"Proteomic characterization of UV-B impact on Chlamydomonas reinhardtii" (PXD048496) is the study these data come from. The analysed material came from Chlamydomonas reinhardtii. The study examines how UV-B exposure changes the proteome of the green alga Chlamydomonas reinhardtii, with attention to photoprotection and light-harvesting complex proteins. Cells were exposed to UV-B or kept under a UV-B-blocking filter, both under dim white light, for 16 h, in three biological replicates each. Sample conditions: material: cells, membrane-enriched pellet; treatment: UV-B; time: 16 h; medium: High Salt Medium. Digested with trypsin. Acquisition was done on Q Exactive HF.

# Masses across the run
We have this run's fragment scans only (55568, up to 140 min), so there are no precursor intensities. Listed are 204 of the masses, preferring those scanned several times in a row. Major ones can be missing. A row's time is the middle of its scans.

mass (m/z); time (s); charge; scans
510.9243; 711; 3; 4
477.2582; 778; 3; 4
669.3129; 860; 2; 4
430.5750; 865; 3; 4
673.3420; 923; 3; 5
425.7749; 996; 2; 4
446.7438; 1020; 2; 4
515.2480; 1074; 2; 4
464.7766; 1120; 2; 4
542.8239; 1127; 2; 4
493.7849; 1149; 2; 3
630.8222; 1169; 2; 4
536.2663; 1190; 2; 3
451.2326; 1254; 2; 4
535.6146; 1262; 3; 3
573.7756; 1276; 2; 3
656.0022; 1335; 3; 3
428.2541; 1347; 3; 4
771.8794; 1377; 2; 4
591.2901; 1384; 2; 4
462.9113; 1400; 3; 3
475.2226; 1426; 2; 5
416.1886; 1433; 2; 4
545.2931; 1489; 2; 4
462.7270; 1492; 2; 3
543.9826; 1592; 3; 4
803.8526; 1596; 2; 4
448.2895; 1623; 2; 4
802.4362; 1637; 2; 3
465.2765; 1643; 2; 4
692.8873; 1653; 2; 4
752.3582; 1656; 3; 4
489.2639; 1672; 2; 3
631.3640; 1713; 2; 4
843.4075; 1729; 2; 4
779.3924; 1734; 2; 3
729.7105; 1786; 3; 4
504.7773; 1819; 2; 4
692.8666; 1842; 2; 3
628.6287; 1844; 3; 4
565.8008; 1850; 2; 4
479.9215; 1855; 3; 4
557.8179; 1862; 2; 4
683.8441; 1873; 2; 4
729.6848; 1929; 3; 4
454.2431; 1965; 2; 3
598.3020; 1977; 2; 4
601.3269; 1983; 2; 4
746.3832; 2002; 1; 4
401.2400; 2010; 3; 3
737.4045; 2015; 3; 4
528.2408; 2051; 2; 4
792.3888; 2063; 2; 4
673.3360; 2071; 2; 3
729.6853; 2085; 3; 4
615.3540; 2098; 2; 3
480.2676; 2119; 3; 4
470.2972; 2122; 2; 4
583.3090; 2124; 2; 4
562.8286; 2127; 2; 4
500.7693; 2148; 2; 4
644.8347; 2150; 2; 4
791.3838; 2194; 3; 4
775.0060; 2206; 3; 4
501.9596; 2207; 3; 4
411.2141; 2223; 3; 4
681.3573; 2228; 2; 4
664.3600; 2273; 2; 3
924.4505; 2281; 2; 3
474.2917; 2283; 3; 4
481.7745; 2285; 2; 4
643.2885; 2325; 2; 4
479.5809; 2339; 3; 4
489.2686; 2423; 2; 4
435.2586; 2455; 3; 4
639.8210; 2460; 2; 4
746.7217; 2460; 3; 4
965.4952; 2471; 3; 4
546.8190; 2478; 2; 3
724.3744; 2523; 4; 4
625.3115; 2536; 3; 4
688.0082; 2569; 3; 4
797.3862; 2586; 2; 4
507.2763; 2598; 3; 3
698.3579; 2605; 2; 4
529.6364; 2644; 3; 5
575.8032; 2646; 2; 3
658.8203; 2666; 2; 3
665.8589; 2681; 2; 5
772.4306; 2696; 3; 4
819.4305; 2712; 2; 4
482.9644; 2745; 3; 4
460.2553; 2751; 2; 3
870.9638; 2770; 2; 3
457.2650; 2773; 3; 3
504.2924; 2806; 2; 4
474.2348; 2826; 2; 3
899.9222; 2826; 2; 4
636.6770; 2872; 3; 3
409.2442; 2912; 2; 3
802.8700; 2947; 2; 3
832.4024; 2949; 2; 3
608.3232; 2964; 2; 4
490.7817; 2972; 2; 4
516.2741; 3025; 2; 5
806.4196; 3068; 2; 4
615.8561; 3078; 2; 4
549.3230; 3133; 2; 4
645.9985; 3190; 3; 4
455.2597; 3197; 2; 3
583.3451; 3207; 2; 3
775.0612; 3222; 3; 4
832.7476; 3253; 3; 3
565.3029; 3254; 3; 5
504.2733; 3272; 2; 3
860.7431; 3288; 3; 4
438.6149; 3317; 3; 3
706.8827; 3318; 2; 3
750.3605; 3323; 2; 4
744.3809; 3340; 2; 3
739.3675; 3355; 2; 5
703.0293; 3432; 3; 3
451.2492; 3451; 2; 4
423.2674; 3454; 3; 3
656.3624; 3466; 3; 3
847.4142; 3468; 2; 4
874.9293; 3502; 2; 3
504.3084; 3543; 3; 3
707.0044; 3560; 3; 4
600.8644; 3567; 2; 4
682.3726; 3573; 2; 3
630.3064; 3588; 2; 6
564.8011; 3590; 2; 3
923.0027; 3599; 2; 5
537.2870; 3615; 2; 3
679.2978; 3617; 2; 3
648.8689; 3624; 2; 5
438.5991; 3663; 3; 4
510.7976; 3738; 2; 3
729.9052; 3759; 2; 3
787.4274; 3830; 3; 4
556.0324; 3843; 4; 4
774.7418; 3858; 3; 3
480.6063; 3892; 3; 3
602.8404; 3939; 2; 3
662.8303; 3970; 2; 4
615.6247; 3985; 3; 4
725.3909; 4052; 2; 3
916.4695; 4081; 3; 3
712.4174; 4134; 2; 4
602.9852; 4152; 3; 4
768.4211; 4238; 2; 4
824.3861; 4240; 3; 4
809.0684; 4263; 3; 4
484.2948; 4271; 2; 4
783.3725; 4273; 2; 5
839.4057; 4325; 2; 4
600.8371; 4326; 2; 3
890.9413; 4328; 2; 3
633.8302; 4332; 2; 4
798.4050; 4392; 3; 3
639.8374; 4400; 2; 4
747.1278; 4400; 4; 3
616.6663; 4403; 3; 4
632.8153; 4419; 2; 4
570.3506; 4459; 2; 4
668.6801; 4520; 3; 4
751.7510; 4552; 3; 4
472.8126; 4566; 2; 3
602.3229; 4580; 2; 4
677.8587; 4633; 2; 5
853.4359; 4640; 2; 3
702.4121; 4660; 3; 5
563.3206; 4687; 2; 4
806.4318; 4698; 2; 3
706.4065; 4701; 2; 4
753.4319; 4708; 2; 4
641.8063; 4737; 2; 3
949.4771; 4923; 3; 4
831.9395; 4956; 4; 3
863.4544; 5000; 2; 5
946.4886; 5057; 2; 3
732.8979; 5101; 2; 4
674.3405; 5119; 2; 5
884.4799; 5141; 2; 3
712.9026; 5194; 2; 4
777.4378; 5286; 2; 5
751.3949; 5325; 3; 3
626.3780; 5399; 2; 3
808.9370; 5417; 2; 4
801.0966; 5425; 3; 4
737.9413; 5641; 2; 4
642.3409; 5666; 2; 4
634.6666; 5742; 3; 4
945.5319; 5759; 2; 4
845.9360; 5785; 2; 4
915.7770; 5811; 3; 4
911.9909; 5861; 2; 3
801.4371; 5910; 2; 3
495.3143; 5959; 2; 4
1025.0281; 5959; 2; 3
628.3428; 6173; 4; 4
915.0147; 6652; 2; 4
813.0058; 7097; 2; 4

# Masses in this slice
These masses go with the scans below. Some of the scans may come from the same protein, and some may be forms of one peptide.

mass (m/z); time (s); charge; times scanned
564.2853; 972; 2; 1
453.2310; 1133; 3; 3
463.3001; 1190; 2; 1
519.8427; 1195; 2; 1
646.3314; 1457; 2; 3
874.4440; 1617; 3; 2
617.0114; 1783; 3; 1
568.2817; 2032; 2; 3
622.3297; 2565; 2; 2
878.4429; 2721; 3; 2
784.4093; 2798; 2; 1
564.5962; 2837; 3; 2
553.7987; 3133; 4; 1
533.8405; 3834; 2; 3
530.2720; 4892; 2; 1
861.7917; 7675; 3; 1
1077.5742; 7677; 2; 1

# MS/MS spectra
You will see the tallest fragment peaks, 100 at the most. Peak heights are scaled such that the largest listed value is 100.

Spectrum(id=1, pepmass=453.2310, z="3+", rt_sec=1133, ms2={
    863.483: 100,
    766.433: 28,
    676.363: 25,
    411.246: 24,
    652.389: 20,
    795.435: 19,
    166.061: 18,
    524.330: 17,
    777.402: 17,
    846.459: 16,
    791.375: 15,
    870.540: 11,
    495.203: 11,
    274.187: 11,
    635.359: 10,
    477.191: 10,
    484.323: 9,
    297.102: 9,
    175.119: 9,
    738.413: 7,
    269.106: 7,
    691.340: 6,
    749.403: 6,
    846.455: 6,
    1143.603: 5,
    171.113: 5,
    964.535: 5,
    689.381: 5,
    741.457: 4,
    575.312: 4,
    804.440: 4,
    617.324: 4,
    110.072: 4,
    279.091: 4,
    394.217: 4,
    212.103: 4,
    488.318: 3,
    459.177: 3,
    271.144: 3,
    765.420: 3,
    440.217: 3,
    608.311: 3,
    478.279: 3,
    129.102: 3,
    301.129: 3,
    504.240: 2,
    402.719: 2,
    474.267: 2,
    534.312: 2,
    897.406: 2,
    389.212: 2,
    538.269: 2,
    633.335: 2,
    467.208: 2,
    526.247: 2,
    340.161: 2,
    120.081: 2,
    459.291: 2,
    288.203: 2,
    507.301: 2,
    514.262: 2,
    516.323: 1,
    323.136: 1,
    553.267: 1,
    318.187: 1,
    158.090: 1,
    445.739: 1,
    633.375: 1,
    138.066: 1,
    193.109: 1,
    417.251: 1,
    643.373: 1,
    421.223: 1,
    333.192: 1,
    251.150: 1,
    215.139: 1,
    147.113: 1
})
Peak assignments:
* 175.119 = y1
* 274.187 = y2
* 411.246 = y3
* 524.330 = y4
* 652.389 = y5
* 766.433 = y6
* 863.483 = y7
* 964.535 = y8
* 166.061 = b1
* 297.102 = b2
* 495.203 = b4
* 158.090 = y1-17
* 394.217 = y3-17
* 507.301 = y4-17
* 635.359 = y5-17
* 318.187 = y5-17(2+)
* 749.403 = y6-17
* 846.459 = y7-17
* 279.091 = b2-18
* 477.191 = b4-18
* 138.066 = a1
* 269.106 = a2
* 467.208 = a4
* 212.103 = PN internal
* 251.150 = LH internal
* 340.161 = PNQ internal
* 478.279 = QLHV internal
* 110.072 = Imm-H
Ranking: {"[+27.9949]-HMPTPNQLHVR": "90%"}

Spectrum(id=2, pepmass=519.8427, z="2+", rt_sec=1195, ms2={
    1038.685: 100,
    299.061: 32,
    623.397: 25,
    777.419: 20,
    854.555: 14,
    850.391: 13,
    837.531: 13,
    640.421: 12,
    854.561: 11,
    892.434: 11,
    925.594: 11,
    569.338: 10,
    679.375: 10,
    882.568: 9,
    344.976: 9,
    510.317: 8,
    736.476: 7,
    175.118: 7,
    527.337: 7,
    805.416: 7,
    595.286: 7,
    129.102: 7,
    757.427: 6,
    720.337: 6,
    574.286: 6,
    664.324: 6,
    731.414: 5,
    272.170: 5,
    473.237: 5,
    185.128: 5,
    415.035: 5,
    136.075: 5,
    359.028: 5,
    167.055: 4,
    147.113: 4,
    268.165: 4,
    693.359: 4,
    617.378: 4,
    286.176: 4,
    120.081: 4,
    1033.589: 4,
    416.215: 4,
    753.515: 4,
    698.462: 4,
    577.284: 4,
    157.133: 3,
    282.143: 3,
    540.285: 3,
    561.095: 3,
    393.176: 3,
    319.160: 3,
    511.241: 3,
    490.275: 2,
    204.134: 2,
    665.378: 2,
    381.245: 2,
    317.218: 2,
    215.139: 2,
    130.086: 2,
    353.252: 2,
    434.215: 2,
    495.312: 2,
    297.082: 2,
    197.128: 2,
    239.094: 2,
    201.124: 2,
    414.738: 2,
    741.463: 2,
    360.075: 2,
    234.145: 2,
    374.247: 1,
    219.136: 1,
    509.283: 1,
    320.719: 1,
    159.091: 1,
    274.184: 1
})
Peak assignments:
* 175.118 = y1
* 272.170 = y2
* 527.337 = y4
* 640.421 = y5
* 320.719 = y5(2+)
* 753.515 = y6
* 854.555 = y7
* 925.594 = y8
* 185.128 = b2
* 286.176 = b3
* 510.317 = y4-17
* 623.397 = y5-17
* 736.476 = y6-17
* 837.531 = y7-17
* 268.165 = b3-18
* 381.245 = b4-18
* 157.133 = a2
Ranking: {"LATLLVRPR": "99%"}

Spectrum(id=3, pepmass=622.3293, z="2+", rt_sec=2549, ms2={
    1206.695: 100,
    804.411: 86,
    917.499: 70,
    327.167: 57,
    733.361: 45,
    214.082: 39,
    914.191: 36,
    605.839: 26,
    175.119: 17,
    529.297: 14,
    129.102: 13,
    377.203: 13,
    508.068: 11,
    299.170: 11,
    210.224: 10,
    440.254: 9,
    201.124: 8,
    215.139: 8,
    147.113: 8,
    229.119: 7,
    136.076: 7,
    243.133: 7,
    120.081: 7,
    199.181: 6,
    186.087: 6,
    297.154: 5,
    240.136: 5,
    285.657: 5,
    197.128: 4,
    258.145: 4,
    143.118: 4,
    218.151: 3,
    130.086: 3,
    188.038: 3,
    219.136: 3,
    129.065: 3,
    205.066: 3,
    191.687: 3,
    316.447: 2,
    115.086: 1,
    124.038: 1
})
Peak assignments:
* 147.113 = y1
* 377.203 = y3
* 733.361 = y7
* 804.411 = y8
* 917.499 = y9
* 214.082 = b3
* 327.167 = b4
* 440.254 = b5
* 129.102 = y1-18
* 130.086 = y1-17
* 258.145 = y2-18
* 529.297 = y5-18
* 186.087 = a3
* 299.170 = a4
* 129.065 = GA internal
* 197.128 = IT-18 internal
* 215.139 = IT internal
Ranking: {"[+27.9949]-GGALLAEGGITEK": "85%"}

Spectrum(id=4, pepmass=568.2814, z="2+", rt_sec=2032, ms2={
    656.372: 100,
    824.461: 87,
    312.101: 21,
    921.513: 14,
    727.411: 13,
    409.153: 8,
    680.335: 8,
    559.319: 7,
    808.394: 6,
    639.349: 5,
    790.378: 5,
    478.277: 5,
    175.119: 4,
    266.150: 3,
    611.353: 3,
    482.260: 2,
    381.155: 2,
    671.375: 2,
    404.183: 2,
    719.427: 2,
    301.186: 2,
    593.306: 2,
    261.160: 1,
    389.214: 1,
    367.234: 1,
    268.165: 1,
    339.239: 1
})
Peak assignments:
* 175.119 = y1
* 389.214 = y3
* 559.319 = y5
* 656.372 = y6
* 727.411 = y7
* 824.461 = y8
* 921.513 = y9
* 312.101 = b3
* 409.153 = b4
* 639.349 = y6-17
* 381.155 = a4
* 266.150 = APP internal
* 268.165 = PGL internal
* 367.234 = PGLV internal
* 482.260 = PGLVD internal
Ranking: {"C[+39.9949]APPAPGLVDR": "75%"}

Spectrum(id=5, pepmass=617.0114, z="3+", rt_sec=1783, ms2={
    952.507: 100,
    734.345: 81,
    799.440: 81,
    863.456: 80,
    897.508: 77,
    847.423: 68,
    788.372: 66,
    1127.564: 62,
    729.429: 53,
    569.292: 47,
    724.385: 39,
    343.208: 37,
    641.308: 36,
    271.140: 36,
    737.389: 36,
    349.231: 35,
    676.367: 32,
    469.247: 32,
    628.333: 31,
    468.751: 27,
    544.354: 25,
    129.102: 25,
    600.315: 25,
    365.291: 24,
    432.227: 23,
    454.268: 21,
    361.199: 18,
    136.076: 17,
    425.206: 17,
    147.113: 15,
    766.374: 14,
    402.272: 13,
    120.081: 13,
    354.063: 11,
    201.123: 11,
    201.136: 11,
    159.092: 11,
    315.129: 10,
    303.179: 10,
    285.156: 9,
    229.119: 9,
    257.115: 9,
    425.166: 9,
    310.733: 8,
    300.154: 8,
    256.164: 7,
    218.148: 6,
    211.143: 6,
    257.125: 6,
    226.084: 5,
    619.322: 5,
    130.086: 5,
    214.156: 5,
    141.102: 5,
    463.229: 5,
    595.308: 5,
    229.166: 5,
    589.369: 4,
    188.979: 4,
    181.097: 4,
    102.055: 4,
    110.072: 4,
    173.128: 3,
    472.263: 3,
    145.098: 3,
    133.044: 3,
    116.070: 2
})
Peak assignments:
* 147.113 = y1
* 218.148 = y2
* 402.272 = y4
* 544.354 = y6
* 729.429 = y8
* 897.508 = y10
* 1127.564 = y12
* 628.333 = y13(2+)
* 271.140 = b3
* 952.507 = b9
* 724.385 = b15(2+)
* 129.102 = y1-18
* 130.086 = y1-17
* 201.123 = y2-17
* 619.322 = y13-18(2+)
* 676.367 = y14-17(2+)
* 256.164 = AAL internal
* 257.125 = AAN internal
* 454.268 = PIKD internal
* 569.292 = PIKDD internal
Ranking: {"AAQIPIKDDPAANAAALAK": "99%"}

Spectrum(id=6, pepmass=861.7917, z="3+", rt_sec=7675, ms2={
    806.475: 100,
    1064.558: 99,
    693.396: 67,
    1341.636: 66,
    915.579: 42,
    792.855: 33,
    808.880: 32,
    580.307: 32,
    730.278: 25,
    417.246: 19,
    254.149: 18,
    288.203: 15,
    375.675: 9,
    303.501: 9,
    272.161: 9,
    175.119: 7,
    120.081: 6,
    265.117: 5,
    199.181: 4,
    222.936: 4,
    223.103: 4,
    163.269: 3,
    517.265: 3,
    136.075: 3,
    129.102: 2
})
Peak assignments:
* 175.119 = y1
* 288.203 = y2
* 417.246 = y3
* 580.307 = y4
* 693.396 = y5
* 806.475 = y6
* 1064.558 = y8
* 272.161 = b3
* 254.149 = b3-18
* 120.081 = Imm-F
* 136.075 = Imm-Y
Ranking: {"ATVLIETLLAAFEM[+15.9949]EEILYELR": "90%"}

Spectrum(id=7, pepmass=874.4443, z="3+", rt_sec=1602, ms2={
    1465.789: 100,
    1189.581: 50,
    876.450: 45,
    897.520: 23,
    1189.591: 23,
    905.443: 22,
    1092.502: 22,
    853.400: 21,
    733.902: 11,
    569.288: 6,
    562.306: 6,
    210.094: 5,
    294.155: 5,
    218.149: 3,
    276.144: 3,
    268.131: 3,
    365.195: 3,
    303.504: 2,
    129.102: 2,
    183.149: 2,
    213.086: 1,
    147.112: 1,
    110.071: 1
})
Relative to scan 5, this peptide measures about 772.30 Da heavier. The peaks in common include that scan's y1, y2 and y10.
Peak assignments:
* 147.112 = y1
* 218.149 = y2
* 897.520 = y10
* 1465.789 = y15
* 294.155 = b3
* 365.195 = b4
* 276.144 = b3-18
* 1189.581 = b13-64
* 129.102 = a2
* 569.288 = PIKDD internal
* 110.071 = Imm-H
Ranking: {"GVHAM[+15.9949]GGM[+15.9949]AAQIPIKDDPAANAAALAK": "60%"}

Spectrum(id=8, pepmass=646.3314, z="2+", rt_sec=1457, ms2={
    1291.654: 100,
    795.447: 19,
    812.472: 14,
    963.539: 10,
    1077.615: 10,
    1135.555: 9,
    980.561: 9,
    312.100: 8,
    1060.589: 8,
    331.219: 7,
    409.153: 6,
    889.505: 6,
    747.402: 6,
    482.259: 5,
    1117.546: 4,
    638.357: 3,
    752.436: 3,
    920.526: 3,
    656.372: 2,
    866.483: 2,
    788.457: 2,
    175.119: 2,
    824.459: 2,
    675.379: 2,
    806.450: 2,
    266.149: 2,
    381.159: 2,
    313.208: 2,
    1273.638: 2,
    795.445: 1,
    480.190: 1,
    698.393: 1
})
Peak assignments:
* 175.119 = y1
* 331.219 = y2
* 812.472 = y7
* 980.561 = y9
* 1077.615 = y10
* 312.100 = b3
* 409.153 = b4
* 480.190 = b5
* 1117.546 = b11
* 313.208 = y2-18
* 698.393 = y6-17
* 795.447 = y7-17
* 866.483 = y8-17
* 963.539 = y9-17
* 1060.589 = y10-17
* 381.159 = a4
* 1291.654 = prec
* 266.149 = APP internal
* 482.259 = PGLVD internal
* 638.357 = PGLVDR internal
Ranking: {"C[+39.9949]APPAPGLVDRR": "75%"}

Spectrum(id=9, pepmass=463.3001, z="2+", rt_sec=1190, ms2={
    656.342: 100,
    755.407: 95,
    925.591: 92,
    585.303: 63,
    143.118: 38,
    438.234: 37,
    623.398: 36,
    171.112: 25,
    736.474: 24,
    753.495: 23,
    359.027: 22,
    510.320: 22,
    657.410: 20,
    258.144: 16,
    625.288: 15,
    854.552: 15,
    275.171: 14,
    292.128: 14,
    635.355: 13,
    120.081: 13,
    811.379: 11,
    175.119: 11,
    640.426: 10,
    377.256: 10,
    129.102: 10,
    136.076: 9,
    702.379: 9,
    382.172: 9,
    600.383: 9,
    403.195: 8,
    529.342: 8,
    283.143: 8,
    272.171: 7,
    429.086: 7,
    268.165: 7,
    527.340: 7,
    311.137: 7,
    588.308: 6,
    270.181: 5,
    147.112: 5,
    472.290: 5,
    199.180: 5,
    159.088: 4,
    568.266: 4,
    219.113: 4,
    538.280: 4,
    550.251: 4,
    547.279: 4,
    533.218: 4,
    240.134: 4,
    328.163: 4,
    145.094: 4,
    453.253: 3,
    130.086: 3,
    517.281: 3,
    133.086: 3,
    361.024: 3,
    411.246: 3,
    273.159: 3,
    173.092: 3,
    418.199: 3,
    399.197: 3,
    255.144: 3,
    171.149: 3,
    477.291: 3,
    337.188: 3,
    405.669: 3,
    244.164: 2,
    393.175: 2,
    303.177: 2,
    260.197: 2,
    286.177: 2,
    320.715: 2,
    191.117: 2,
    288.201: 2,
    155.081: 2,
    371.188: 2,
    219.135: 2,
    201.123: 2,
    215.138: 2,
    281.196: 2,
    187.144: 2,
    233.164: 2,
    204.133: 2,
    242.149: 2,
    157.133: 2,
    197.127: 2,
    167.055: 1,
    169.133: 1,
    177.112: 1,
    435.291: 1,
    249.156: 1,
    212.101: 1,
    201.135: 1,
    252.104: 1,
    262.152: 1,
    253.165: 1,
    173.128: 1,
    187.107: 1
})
Compared with scan 2, this peptide measures about 113.09 Da lighter. Shared peaks include that scan's y1, y2, y4, y5, y5(2+) and y7. Moved by the same mass: scan 2's b3 to 173.092 (b2 here).
Peak assignments:
* 175.119 = y1
* 272.171 = y2
* 527.340 = y4
* 640.426 = y5
* 320.715 = y5(2+)
* 753.495 = y6
* 377.256 = y6(2+)
* 854.552 = y7
* 173.092 = b2
* 286.177 = b3
* 255.144 = y2-17
* 411.246 = y3-17
* 510.320 = y4-17
* 623.398 = y5-17
* 736.474 = y6-17
* 155.081 = b2-18
* 268.165 = b3-18
* 925.591 = prec
Ranking: {"ATLLVRPR": "99%"}

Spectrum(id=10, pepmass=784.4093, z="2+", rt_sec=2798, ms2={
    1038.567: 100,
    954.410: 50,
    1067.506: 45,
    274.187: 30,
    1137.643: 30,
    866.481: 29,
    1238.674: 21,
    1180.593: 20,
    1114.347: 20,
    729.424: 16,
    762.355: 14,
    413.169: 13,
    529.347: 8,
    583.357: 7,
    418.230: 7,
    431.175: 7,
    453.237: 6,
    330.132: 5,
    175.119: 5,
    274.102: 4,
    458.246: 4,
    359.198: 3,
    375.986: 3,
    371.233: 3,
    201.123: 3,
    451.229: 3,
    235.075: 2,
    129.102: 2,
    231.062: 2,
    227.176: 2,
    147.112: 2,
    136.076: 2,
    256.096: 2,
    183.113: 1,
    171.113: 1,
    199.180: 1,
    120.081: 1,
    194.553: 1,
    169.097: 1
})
Peak assignments:
* 175.119 = y1
* 274.187 = y2
* 729.424 = y6
* 866.481 = y7
* 1038.567 = y9
* 1137.643 = y10
* 1238.674 = y11
* 231.062 = b2
* 330.132 = b3
* 431.175 = b4
* 413.169 = b4-18
* 183.113 = VT-18 internal
* 199.180 = LL-28 internal
* 201.123 = VT internal
* 227.176 = LL internal
Ranking: {"DDVTVTAHNLLDVR": "99%"}

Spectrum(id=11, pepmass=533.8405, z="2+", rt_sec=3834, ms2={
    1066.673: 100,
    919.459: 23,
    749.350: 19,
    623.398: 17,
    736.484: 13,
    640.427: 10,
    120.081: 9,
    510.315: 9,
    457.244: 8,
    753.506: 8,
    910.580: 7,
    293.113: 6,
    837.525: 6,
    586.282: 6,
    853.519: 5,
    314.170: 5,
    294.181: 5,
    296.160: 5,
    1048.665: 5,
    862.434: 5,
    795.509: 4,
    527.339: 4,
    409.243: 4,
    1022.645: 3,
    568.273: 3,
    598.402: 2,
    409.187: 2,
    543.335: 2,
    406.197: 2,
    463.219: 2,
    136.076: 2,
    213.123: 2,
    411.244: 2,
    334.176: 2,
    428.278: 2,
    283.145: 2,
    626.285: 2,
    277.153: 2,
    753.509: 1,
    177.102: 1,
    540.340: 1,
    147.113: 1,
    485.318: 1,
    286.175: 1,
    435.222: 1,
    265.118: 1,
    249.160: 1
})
Compared with scan 2, the neutral mass is about 28.00 Da heavier. Shared peaks include scan 2's y4, y5 and y6. Moved by the same mass: that scan's b2 to 213.123, b3 to 314.170.
Peak assignments:
* 428.278 = y3
* 527.339 = y4
* 640.427 = y5
* 753.509 = y6
* 213.123 = b2
* 314.170 = b3
* 540.340 = b5
* 795.509 = b7
* 411.244 = y3-17
* 510.315 = y4-17
* 623.398 = y5-17
* 736.484 = y6-17
* 837.525 = y7-17
* 296.160 = b3-18
* 409.243 = b4-18
* 286.175 = a3
* 1066.673 = prec
Ranking: {"[+27.9949]-LATLLVRPR": "90%"}

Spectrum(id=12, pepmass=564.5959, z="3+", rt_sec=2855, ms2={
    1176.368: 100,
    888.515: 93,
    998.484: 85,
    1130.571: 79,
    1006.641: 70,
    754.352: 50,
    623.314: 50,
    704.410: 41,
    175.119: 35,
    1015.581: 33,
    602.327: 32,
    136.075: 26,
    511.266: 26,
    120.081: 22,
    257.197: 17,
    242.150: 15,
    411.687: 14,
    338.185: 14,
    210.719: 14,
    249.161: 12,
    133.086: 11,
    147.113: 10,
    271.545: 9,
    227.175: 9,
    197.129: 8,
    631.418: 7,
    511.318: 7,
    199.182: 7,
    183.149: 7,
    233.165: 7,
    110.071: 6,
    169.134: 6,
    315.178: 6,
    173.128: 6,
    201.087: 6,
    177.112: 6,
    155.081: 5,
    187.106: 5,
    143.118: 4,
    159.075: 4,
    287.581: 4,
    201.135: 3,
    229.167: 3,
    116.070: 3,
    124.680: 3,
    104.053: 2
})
Peak assignments:
* 175.119 = y1
* 623.314 = y5
* 754.352 = y6
* 998.484 = y8
* 159.075 = b2
* 104.053 = Imm-M
* 120.081 = Imm-F
* 136.075 = Imm-Y
Ranking: {"SAVTM[+15.9949]TSPFMDAYVR": "90%"}

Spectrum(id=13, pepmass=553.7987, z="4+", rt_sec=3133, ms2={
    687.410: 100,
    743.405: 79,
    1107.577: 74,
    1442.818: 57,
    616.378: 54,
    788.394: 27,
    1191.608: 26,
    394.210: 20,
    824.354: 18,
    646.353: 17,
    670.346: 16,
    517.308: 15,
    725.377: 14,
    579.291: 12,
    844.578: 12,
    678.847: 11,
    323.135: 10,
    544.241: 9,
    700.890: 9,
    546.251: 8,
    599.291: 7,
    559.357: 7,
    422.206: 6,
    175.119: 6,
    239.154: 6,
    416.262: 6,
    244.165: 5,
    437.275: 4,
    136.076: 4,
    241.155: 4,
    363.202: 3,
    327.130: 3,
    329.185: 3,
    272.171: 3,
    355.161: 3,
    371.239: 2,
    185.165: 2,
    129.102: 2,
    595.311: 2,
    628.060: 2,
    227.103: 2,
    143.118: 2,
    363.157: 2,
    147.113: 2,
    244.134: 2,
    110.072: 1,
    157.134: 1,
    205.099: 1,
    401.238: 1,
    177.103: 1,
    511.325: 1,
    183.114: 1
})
Peak assignments:
* 175.119 = y1
* 416.262 = y4
* 517.308 = y5
* 646.353 = y6
* 743.405 = y7
* 678.847 = b12(2+)
* 363.202 = y7-18(2+)
* 355.161 = b3-17
* 1191.608 = b11-18
Ranking: {"QKDLDAGRLPDFLPETAAVR": "90%"}

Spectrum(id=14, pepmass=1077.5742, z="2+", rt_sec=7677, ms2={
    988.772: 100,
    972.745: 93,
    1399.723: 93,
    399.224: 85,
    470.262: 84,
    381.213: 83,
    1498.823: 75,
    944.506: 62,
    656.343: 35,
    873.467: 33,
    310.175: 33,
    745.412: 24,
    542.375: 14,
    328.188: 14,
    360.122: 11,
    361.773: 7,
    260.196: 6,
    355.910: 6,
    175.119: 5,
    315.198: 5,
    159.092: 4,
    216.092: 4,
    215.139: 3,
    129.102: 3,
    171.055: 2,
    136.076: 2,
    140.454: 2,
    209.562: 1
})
Peak assignments:
* 260.196 = y2
* 745.412 = y6
* 873.467 = y7
* 944.506 = y8
* 1498.823 = y13
* 328.188 = b3
* 399.224 = b4
* 470.262 = b5
* 656.343 = b6
* 129.102 = y1-18
* 310.175 = b3-18
* 381.213 = b4-18
* 159.092 = Imm-W
Ranking: {"[+27.9949]-VVTAAWVNDLLAQELDQLK": "90%"}

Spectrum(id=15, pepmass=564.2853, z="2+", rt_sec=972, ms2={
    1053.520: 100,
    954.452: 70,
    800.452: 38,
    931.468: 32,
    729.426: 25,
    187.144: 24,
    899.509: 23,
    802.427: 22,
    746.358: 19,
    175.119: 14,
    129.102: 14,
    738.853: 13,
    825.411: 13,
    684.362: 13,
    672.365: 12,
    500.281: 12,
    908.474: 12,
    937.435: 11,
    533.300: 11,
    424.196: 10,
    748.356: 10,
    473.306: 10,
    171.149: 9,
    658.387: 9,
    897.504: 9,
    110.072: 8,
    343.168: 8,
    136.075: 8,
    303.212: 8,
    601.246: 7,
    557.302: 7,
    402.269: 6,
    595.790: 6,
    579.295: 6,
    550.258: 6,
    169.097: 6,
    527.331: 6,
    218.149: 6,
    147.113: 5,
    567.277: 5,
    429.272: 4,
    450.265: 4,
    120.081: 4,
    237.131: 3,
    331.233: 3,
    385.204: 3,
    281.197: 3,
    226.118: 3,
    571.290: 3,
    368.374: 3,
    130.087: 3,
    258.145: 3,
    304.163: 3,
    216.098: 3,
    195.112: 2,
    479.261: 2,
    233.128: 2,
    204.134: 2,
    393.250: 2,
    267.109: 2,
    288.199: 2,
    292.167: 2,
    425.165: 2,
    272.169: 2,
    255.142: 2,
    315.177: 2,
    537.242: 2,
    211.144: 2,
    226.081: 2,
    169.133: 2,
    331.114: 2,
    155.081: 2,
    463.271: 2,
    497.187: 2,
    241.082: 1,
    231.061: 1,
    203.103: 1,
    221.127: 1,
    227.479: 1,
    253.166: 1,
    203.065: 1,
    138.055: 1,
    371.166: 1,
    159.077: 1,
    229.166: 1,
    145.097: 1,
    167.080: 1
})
Compared with scan 5, this peptide measures about 721.46 Da lighter. Recurring here: scan 5's y1, y2, y4, y8 and y10.
Peak assignments:
* 147.113 = y1
* 218.149 = y2
* 331.233 = y3
* 402.269 = y4
* 473.306 = y5
* 658.387 = y7
* 729.426 = y8
* 800.452 = y9
* 897.504 = y10
* 231.061 = b2
* 129.102 = y1-18
* 130.087 = y1-17
* 203.065 = a2
Ranking: {"DDPAANAAALAK": "90%"}

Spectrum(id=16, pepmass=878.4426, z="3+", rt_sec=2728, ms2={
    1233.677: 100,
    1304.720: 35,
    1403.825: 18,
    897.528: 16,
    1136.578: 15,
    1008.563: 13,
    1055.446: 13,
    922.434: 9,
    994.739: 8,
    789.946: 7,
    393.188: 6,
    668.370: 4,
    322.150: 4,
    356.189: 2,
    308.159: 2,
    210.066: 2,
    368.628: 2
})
Peak assignments:
* 897.528 = y10
* 789.946 = y16(2+)
* 322.150 = b3
* 393.188 = b4
* 1055.446 = b11
Ranking: {"[+27.9949]-GVHAMGGM[+15.9949]AAQIPIKDDPAANAAALAK": "20%", "[+27.9949]-GVHAM[+15.9949]GGMAAQIPIKDDPAANAAALAK": "20%"}

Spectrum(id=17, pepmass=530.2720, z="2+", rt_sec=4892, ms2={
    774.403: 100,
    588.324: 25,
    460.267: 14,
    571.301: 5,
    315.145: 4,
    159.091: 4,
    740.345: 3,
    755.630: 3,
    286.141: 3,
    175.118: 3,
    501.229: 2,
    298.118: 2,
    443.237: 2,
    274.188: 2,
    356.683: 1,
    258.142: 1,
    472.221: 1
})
Peak assignments:
* 175.118 = y1
* 274.188 = y2
* 460.267 = y3
* 588.324 = y4
* 774.403 = y5
* 286.141 = b3
* 472.221 = b4
* 443.237 = y3-17
* 571.301 = y4-17
* 258.142 = a3
* 315.145 = WQ internal
* 159.091 = Imm-W
Ranking: {"[+27.9949]-SAVWQWVR": "85%"}

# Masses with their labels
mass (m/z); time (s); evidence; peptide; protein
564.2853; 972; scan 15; DDPAANAAALAK; MS1
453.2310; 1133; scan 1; [+27.9949]-HMPTPNQLHVR; MS1
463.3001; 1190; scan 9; ATLLVRPR; MS1
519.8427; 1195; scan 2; LATLLVRPR; MS1
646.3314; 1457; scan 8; C[+39.9949]APPAPGLVDRR (uncertain); MS1, if the peptide is right
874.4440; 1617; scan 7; GVHAM[+15.9949]GGM[+15.9949]AAQIPIKDDPAANAAALAK (uncertain); MS1, if the peptide is right
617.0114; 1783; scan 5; AAQIPIKDDPAANAAALAK; MS1
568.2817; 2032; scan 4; C[+39.9949]APPAPGLVDR (uncertain); MS1, if the peptide is right
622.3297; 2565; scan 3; [+27.9949]-GGALLAEGGITEK; MS1
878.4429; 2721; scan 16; [+27.9949]-GVHAMGGM[+15.9949]AAQIPIKDDPAANAAALAK (only a guess); MS1, if the peptide is right
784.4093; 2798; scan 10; DDVTVTAHNLLDVR; MS1
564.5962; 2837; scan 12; SAVTM[+15.9949]TSPFMDAYVR; MS1
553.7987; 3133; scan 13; QKDLDAGRLPDFLPETAAVR; MS1
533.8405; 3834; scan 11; [+27.9949]-LATLLVRPR; MS1
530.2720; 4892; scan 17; [+27.9949]-SAVWQWVR; MS1
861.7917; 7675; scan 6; ATVLIETLLAAFEM[+15.9949]EEILYELR; MS1
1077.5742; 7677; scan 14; [+27.9949]-VVTAAWVNDLLAQELDQLK; MS1

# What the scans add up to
- Scans 1, 2, 3, 5, 6, 9, 10, 11, 12, 13, 14, 15 and 17: 12 peptides of Malate synthase (MS1, Q6X898). These scans cover residues 53-72, 161-169, 246-267, 300-314, 332-350, 384-394, 396-422, 462-469 and 479-497 of its 546 residues. Scans 4, 7, 8 and 16 may belong here too.